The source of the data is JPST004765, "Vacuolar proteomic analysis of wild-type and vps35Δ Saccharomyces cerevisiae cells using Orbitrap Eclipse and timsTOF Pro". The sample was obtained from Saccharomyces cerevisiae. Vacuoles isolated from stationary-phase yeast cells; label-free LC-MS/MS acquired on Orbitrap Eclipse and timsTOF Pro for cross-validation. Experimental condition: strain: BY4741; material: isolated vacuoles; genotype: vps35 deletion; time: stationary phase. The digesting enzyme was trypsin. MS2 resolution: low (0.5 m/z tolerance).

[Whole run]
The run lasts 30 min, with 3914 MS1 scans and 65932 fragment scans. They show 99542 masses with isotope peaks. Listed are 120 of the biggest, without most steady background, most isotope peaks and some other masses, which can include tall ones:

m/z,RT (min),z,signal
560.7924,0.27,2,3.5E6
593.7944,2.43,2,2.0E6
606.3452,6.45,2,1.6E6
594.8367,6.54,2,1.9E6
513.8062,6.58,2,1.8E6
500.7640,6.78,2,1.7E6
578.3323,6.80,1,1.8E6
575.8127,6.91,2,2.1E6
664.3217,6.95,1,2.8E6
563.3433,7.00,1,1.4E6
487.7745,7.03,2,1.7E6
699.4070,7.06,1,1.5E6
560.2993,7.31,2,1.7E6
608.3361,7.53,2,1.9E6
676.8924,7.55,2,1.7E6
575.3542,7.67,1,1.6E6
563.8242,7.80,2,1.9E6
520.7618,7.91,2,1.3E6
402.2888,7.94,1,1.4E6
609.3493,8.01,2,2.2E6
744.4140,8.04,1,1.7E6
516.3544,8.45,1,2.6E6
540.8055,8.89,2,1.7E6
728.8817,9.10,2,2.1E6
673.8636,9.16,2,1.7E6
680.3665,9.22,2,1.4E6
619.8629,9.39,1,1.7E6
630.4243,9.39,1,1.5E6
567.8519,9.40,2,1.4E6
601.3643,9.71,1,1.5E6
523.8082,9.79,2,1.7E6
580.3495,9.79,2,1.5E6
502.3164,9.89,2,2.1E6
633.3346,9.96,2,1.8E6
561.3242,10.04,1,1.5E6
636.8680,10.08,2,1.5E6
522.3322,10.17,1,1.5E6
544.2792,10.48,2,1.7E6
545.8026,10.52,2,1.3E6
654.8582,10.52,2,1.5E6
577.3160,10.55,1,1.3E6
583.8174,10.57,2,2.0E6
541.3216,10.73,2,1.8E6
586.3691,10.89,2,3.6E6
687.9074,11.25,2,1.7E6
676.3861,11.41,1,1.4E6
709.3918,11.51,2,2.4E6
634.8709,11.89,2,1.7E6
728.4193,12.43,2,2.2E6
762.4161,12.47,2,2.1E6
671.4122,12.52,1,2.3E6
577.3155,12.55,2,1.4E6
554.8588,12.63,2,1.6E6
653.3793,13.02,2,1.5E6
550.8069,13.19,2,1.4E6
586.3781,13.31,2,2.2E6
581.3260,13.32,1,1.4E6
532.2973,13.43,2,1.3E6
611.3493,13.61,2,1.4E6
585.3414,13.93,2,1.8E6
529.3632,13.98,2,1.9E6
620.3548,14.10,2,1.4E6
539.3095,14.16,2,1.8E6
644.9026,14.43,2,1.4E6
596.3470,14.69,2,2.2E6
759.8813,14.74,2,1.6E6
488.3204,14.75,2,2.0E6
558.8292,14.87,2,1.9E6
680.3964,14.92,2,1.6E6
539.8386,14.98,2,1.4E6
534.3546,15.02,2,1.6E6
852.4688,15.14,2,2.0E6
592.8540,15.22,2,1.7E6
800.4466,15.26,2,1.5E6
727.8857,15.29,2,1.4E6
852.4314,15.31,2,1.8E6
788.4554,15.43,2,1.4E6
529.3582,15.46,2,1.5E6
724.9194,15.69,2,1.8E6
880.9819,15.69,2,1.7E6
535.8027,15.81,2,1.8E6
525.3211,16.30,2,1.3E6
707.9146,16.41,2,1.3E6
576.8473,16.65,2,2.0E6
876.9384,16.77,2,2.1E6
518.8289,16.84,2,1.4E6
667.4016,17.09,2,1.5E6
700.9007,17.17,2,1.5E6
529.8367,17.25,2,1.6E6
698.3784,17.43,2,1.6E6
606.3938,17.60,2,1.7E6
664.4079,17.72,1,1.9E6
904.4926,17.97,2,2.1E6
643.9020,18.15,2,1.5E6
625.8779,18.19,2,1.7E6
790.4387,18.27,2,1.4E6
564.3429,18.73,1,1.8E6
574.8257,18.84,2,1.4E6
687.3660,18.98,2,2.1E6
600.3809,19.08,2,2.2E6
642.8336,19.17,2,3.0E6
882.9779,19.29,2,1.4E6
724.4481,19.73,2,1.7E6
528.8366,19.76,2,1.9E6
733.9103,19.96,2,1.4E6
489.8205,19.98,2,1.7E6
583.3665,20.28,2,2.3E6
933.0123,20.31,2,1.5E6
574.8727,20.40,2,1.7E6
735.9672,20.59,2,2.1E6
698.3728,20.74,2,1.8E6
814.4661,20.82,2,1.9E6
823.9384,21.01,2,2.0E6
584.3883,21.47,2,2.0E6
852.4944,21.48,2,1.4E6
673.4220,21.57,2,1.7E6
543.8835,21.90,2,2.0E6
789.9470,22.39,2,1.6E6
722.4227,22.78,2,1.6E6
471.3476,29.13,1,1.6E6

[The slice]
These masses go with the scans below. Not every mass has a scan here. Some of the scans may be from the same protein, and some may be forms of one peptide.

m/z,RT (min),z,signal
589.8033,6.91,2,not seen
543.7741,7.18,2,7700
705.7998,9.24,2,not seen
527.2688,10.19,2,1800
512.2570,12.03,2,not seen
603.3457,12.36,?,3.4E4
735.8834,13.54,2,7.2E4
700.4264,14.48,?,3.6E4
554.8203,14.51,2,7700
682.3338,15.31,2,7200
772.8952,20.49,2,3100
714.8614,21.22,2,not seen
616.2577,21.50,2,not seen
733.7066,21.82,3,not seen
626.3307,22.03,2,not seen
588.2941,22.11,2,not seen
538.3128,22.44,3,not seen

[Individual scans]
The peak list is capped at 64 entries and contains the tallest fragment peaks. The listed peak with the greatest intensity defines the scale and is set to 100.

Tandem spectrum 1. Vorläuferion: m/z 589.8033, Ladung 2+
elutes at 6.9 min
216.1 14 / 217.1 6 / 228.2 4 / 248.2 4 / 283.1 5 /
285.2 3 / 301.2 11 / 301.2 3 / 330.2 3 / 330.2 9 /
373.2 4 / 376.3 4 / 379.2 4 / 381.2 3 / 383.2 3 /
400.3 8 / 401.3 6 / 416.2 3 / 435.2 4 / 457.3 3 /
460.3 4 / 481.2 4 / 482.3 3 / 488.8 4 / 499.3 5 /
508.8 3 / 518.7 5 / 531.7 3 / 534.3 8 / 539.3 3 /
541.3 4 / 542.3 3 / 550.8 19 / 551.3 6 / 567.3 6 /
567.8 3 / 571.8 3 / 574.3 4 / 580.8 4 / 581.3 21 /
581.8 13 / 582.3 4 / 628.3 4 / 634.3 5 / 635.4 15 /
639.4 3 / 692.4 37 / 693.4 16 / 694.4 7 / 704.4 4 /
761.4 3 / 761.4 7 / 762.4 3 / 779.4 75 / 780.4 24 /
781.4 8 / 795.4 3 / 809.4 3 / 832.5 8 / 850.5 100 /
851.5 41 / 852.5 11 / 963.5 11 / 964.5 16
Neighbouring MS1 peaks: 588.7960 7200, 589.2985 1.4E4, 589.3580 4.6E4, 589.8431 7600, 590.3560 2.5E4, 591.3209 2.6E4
Annotation:
216.1 b2
248.2 y2
301.2 a3
376.3 y3
383.2 b4-NH3
400.3 b4
534.3 y5
628.3 b7-NH3
635.4 y6
692.4 y7
693.4 y7 isotope
704.4 a8
761.4 y8-H2O
779.4 y8
780.4 y8 isotope
832.5 y9-H2O
850.5 y9
851.5 y9 isotope
963.5 y10
Best match: TNIASGTSAQTK
Chance of being right: 99%

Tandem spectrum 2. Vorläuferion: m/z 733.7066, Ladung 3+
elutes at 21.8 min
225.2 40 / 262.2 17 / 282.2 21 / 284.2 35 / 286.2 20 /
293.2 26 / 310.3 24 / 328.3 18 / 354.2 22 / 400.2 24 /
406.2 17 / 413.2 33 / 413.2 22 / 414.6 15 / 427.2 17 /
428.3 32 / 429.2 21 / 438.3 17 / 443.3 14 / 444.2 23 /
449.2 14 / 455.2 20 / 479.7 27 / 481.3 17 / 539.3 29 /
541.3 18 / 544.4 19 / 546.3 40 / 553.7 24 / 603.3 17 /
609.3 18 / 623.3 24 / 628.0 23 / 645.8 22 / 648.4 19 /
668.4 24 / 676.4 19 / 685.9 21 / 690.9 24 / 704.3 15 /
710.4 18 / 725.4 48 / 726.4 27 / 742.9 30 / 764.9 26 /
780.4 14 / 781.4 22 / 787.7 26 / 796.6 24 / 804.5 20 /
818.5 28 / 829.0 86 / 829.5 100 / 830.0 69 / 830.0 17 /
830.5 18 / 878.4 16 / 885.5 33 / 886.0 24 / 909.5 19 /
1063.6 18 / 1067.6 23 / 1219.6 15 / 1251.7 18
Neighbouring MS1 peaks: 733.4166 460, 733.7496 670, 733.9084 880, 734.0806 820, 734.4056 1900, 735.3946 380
Annotation:
284.2 y2
413.2 y3
541.3 y4
623.3 b6-NH3
645.8 y11 2+
704.3 y5
780.4 y14 2+
829.0 y15 2+
885.5 y16 2+
909.5 b9
1219.6 y10
Best match: VNDTLPPTAALMSAIYQEHK
Chance of being right: 99%

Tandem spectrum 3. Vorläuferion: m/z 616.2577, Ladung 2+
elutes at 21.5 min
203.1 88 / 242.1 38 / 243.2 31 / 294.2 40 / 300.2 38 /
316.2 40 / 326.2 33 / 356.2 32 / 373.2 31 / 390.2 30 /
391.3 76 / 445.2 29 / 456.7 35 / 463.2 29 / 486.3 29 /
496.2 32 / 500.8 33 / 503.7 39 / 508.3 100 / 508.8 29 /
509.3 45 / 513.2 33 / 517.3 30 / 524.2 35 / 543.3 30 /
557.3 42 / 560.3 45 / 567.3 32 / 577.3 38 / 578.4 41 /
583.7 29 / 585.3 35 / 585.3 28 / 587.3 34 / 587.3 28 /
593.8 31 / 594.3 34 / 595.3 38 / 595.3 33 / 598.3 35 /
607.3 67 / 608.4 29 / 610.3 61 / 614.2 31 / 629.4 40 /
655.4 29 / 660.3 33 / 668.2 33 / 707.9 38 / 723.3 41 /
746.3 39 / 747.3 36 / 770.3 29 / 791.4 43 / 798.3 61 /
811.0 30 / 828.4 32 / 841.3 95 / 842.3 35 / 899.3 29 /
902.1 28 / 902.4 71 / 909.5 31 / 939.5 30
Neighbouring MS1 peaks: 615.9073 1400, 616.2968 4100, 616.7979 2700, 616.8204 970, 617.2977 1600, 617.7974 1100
Annotation: -
Best match: none found

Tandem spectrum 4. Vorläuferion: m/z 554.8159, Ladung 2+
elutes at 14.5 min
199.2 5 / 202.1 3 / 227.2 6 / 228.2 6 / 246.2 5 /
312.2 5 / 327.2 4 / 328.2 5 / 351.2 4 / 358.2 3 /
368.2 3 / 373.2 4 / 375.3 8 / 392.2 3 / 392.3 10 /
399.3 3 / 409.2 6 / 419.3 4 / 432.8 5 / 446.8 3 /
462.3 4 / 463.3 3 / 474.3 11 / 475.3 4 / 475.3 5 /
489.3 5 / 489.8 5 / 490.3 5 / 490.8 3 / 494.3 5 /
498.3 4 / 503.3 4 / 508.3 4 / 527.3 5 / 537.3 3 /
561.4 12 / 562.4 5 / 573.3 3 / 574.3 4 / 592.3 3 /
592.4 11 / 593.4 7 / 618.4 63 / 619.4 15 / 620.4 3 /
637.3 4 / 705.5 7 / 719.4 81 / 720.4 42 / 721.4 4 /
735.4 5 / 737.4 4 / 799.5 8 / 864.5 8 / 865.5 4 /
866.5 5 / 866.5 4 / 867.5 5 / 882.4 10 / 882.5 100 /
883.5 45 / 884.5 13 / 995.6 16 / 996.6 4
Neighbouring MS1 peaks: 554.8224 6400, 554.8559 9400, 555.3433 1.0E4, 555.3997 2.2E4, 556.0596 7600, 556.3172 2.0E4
Annotation:
199.2 a2
227.2 b2
228.2 y2-H2O
246.2 y2
358.2 y3-NH3
375.3 y3
474.3 y4
475.3 y4 isotope
498.3 y9 2+
561.4 y5
562.4 y5 isotope
618.4 y6
619.4 y6 isotope
719.4 y7
720.4 y7 isotope
864.5 y8-H2O
882.5 y8
883.5 y8 isotope
995.6 y9
996.6 y9 isotope
Best match: LLYTGSVEVK
Chance of being right: 99%

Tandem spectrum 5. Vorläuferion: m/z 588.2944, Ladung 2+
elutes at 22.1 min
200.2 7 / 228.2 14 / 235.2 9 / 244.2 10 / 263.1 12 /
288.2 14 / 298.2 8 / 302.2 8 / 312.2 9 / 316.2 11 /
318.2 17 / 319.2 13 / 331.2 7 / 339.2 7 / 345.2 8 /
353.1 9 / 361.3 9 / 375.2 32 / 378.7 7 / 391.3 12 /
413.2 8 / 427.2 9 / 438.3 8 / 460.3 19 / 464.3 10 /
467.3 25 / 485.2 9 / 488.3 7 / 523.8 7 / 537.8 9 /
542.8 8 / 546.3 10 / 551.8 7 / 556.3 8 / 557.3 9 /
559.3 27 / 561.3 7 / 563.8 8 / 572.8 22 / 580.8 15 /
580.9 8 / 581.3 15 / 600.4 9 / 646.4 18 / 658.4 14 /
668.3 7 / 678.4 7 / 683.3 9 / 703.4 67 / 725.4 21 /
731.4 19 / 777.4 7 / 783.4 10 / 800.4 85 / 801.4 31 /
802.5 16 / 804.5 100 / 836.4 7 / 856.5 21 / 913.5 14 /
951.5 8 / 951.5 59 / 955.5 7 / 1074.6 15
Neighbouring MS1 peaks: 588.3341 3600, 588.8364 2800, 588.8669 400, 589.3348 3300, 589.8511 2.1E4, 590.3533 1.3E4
Annotation: -
Best match: unassigned

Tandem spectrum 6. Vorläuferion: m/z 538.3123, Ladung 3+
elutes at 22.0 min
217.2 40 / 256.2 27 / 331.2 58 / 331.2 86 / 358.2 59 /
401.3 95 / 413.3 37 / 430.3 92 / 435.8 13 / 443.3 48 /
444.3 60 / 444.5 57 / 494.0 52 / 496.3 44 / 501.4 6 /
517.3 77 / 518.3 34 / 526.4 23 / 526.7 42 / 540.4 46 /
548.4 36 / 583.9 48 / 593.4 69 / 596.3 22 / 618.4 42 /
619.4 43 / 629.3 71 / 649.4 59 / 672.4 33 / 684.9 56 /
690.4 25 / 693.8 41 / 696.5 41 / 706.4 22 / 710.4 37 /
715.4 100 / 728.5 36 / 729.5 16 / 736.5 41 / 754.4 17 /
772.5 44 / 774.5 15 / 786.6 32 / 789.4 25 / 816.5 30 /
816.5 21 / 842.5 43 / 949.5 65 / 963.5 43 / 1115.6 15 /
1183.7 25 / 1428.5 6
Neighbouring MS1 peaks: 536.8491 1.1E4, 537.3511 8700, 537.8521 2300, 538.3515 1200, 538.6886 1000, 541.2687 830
Annotation:
331.2 y3
358.2 y7 2+
430.3 y4
443.3 y9 2+
517.3 y5
518.3 y5 isotope
618.4 y6
649.4 y12 2+
706.4 y13 2+
710.4 b6-H2O
715.4 y7
728.5 b6
729.5 b6 isotope
754.4 y8-H2O
772.5 y8
1183.7 b11
Best match: DSLIK[+58.0055]LIGPTSVVGR
Chance of being right: 70%

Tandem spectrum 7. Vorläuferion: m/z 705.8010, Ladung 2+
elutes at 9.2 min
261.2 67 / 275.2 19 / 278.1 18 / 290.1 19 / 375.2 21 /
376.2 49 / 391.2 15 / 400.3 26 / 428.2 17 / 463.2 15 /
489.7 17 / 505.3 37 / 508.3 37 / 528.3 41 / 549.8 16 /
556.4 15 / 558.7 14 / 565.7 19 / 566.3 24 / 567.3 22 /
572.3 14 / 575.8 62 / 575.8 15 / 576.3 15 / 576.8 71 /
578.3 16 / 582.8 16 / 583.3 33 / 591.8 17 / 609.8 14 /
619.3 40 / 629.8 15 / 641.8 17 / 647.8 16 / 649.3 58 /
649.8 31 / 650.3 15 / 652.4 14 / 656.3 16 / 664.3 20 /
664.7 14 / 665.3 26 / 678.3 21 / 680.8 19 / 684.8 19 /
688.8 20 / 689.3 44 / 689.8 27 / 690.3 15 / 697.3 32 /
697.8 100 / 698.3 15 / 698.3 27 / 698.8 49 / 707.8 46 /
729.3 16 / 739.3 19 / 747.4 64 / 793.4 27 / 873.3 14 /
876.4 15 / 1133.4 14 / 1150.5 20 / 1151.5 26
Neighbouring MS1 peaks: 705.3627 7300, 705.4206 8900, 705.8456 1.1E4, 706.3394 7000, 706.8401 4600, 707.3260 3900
Annotation:
261.2 b2
375.2 b3
376.2 y3
505.3 y4
575.8 y9 2+
619.3 y5
649.3 y10 2+
664.3 b5
729.3 y6-H2O
747.4 y6
876.4 y7
1133.4 y9-NH3
1150.5 y9
Best match: IFNC[+57.0215]Q[+0.9840]QNENDK
Chance of being right: 90%
Close rivals: IFN[+0.9840]C[+57.0215]QQNENDK, 5%
The doubt is over which residue is modified.

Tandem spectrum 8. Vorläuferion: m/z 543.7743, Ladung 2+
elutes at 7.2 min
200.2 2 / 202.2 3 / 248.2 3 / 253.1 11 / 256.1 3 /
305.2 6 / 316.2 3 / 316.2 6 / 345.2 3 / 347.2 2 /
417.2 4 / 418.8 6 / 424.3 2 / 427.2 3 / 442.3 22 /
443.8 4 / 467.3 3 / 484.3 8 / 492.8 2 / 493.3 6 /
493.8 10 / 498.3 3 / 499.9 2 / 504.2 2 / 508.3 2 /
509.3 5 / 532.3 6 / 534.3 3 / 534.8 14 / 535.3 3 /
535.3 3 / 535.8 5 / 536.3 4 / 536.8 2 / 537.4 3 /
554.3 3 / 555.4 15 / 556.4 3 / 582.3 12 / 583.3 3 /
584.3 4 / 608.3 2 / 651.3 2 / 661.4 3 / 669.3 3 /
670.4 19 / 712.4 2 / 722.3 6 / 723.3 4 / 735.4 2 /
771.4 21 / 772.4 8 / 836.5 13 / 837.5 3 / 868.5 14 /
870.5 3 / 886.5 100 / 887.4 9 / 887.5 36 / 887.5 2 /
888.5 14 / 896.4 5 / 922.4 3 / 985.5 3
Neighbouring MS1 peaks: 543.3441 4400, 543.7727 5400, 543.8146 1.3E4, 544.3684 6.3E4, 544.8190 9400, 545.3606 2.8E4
Annotation:
200.2 y2-H2O
305.2 y3
316.2 b3
417.2 b4
424.3 y4-H2O
442.3 y4
443.8 y8 2+
484.3 y9-H2O 2+
493.3 y9 2+
504.2 a5
532.3 b5
534.8 precursor-H2O 2+
555.4 y5
556.4 y5 isotope
670.4 y6
771.4 y7
772.4 y7 isotope
868.5 y8-H2O
886.5 y8
887.4 y8 isotope
922.4 b9-H2O
985.5 y9
Best match: TVDTDIHSAK
Chance of being right: 99%

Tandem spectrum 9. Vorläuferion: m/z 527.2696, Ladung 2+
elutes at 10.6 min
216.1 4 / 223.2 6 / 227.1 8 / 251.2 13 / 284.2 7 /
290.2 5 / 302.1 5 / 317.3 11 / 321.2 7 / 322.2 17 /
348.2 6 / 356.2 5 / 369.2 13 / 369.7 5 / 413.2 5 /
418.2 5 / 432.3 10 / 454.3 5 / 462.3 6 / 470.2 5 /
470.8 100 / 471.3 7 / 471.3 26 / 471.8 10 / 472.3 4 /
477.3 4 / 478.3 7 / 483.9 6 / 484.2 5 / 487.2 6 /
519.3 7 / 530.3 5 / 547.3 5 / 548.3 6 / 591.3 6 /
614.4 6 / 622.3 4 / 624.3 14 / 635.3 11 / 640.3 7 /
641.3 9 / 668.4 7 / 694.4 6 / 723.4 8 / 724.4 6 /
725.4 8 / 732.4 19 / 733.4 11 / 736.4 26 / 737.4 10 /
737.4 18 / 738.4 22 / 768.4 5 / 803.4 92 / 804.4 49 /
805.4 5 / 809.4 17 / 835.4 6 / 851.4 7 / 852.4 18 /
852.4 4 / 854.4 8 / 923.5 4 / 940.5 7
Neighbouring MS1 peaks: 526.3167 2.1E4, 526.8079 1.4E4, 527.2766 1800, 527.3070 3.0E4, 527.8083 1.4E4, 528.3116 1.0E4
Annotation:
223.2 a2
251.2 b2
317.3 y3
322.2 b3
369.2 b7 2+
432.3 y4
470.8 y9 2+
530.3 y5-NH3
547.3 y5
622.3 b6
732.4 y7
733.4 y7 isotope
737.4 b7
803.4 y8
804.4 y8 isotope
923.5 y9-NH3
940.5 y9
Best match: IHAGQDDLGK
Chance of being right: 99%

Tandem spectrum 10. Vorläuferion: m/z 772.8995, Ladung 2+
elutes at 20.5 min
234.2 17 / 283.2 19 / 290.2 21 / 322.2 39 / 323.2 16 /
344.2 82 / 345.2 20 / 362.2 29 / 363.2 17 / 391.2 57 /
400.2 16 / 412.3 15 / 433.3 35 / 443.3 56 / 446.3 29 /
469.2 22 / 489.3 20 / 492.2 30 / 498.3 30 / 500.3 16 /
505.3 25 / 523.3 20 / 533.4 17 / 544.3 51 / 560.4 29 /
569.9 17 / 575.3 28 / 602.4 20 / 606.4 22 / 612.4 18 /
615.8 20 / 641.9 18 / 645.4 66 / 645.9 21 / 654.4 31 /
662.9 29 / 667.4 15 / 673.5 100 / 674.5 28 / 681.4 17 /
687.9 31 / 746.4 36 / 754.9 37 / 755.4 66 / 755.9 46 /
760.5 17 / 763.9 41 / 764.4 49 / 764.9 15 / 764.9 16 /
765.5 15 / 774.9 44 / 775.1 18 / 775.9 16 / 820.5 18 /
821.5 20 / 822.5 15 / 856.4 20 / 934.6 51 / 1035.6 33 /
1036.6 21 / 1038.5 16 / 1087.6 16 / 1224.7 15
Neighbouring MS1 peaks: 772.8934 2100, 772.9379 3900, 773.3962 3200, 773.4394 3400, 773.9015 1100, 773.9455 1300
Annotation:
234.2 y2
322.2 b3
391.2 b4-H2O
446.3 y4
492.2 b5-H2O
560.4 y5
612.4 y11 2+
662.9 y12 2+
673.5 y6
674.5 y6 isotope
763.9 precursor-H2O 2+
820.5 y7
934.6 y8
1035.6 y9
1036.6 y9 isotope
Best match: GYTSTTNFLNLVSK
Chance of being right: 99%

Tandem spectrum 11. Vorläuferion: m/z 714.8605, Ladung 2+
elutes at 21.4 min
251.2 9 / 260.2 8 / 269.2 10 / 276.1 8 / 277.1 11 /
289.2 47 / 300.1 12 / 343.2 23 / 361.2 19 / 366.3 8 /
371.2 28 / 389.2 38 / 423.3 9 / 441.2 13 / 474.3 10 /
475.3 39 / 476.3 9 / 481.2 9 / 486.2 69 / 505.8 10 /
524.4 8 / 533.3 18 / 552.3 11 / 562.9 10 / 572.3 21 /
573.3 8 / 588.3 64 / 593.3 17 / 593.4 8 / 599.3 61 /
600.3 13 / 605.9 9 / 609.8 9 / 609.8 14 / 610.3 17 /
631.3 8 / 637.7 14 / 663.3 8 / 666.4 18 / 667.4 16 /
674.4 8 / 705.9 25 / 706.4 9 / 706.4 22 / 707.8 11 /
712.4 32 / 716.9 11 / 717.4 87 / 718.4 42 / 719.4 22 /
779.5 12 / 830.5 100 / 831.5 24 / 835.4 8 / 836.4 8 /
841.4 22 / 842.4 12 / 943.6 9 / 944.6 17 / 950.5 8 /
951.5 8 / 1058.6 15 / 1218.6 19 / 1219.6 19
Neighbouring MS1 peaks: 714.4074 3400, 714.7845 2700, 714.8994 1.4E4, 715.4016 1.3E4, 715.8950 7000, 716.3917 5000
Annotation:
289.2 y2
343.2 a3
371.2 b3
475.3 y4
476.3 y4 isotope
486.2 b4
588.3 y5
599.3 b5
600.3 b5 isotope
609.8 y10 2+
666.4 y11 2+
705.9 precursor-H2O 2+
712.4 b6
717.4 y6
718.4 y6 isotope
830.5 y7
831.5 y7 isotope
841.4 b7
842.4 b7 isotope
943.6 y8
1058.6 y9
1218.6 y10
Best match: PLC[+57.0215]DLLEIADNR
Chance of being right: 99%

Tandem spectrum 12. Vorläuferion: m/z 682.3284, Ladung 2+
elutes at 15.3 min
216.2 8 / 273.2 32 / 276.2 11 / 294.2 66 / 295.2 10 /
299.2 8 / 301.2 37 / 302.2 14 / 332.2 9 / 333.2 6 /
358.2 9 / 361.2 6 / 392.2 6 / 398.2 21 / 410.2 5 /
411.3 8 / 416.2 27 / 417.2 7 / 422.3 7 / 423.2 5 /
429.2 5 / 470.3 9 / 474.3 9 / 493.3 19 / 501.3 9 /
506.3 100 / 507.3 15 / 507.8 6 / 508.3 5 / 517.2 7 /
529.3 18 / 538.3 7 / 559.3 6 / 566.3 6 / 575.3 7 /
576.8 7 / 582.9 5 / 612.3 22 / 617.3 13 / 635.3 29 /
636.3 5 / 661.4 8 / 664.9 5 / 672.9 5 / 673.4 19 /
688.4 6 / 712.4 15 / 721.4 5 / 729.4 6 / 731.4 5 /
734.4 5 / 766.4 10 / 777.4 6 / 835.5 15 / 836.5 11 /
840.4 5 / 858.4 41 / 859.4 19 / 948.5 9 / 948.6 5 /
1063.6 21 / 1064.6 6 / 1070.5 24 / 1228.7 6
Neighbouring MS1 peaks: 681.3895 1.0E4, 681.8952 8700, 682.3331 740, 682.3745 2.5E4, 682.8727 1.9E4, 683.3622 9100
Annotation:
273.2 a2
276.2 y2-H2O
294.2 y2
301.2 b2
392.2 y3-NH3
398.2 b3-H2O
416.2 b3
417.2 b3 isotope
501.3 a4
506.3 y4
507.3 y4 isotope
529.3 b4
612.3 b5-H2O
617.3 y5-H2O
635.3 y5
636.3 y5 isotope
673.4 precursor-H2O 2+
729.4 b6
734.4 y6
835.5 y7
840.4 b7-H2O
858.4 b7
859.4 b7 isotope
948.5 y8
1063.6 y9
1064.6 y9 isotope
1070.5 b9
Best match: HYDLTVEPDFK
Chance of being right: 99%

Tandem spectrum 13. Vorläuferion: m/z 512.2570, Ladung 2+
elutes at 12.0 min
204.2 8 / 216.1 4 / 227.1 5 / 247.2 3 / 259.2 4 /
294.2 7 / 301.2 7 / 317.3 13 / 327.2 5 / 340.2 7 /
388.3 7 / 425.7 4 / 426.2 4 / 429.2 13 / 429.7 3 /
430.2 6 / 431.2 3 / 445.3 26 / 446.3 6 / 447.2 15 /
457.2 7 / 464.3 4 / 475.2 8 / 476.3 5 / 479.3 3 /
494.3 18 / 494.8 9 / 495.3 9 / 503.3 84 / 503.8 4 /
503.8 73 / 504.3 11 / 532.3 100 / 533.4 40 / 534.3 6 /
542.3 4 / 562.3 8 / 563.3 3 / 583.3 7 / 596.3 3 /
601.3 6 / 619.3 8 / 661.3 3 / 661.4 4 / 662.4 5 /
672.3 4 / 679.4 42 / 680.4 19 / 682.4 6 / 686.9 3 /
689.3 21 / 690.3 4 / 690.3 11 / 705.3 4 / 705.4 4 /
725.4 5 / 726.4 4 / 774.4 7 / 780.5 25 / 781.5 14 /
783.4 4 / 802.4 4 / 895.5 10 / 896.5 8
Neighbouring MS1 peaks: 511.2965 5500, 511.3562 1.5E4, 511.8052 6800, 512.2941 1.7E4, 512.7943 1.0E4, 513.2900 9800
Annotation:
204.2 y2
216.1 a2
227.1 b2-NH3
317.3 y3
327.2 b3-H2O
340.2 y7 2+
388.3 y4
445.3 y5
446.3 y5 isotope
464.3 a4
475.2 b4-NH3
503.3 precursor-H2O 2+
532.3 y6
533.4 y6 isotope
562.3 b5-NH3
563.3 b5-NH3 isotope
619.3 b6-NH3
661.4 y7-H2O
662.4 y7-NH3
679.4 y7
680.4 y7 isotope
689.3 b7-H2O
780.5 y8
781.5 y8 isotope
802.4 b8-H2O
895.5 y9
Best match: QDTFSGALGK
Chance of being right: 99%

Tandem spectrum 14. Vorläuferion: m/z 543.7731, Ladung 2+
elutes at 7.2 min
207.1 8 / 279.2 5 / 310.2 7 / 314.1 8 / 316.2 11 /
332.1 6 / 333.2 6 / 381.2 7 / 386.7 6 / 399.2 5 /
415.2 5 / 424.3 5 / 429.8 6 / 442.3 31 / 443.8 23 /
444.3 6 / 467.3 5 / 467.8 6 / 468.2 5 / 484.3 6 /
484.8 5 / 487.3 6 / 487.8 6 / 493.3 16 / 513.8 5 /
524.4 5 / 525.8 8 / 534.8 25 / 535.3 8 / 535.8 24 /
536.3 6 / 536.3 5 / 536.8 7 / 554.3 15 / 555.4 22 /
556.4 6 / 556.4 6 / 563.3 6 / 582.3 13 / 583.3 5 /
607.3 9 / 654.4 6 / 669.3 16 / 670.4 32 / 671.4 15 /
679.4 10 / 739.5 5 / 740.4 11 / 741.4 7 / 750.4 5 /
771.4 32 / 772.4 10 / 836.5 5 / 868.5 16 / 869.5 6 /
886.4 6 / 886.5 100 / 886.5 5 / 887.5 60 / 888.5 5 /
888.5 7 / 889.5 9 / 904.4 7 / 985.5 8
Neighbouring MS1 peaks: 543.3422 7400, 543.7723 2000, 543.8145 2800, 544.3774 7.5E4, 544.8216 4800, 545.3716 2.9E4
Same precursor as scan 8 and at about the same time. Shared peaks include scan 8's y4, y5, y6, y7, y8, y8 2+, y9 and y9 2+.
Annotation:
316.2 b3
399.2 b4-H2O
424.3 y4-H2O
442.3 y4
443.8 y8 2+
493.3 y9 2+
534.8 precursor-H2O 2+
555.4 y5
556.4 y5 isotope
670.4 y6
671.4 y6 isotope
771.4 y7
772.4 y7 isotope
868.5 y8-H2O
886.5 y8
985.5 y9
Best match: TVDTDIHSAK
Chance of being right: 99%

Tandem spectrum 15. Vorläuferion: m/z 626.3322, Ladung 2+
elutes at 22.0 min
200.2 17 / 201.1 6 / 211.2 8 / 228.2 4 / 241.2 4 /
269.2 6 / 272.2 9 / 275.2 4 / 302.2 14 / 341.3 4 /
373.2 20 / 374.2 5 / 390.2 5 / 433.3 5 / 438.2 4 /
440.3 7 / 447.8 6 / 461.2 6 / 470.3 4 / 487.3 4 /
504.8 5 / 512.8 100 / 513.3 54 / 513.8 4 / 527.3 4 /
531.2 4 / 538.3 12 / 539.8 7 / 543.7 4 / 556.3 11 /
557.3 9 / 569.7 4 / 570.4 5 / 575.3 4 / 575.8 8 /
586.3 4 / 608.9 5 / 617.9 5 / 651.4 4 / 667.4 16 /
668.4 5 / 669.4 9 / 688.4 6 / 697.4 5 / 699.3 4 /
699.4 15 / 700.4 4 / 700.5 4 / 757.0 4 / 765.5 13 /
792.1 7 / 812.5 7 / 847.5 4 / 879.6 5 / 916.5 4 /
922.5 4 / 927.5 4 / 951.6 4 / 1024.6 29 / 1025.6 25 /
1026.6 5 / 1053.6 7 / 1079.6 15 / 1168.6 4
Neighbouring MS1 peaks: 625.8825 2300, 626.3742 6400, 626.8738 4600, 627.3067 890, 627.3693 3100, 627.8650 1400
Annotation: -
Best match: no reliable match

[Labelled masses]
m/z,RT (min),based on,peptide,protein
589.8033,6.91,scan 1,TNIASGTSAQTK,SRP1
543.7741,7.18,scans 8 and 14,TVDTDIHSAK,APE2
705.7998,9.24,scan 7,IFNC[+57.0215]Q[+0.9840]QNENDK (site uncertain),SRP1
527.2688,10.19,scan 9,IHAGQDDLGK,SOD1
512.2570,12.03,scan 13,QDTFSGALGK,FAS2
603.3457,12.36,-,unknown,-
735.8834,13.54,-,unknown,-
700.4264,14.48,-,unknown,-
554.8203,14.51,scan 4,LLYTGSVEVK,SRP1
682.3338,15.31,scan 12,HYDLTVEPDFK,APE2
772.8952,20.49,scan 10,GYTSTTNFLNLVSK,APE2
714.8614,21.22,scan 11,PLC[+57.0215]DLLEIADNR,SRP1
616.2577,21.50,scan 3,unknown,-
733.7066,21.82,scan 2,VNDTLPPTAALMSAIYQEHK,ATG8
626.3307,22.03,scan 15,unknown,-
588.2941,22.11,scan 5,unknown,-
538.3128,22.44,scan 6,DSLIK[+58.0055]LIGPTSVVGR (uncertain),"SOD1, if the peptide is right"

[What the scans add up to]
- Scans 1, 4, 7 and 11: 4 peptides of Importin subunit alpha (SRP1, Q02821). These scans cover residues 156-167, 181-190, 432-443 and 486-496 of its 542 residues.
- Scans 8, 10, 12 and 14: 3 peptides of Aminopeptidase 2, mitochondrial (APE2, P32454). These scans cover residues 110-120, 146-155 and 663-676 of its 952 residues.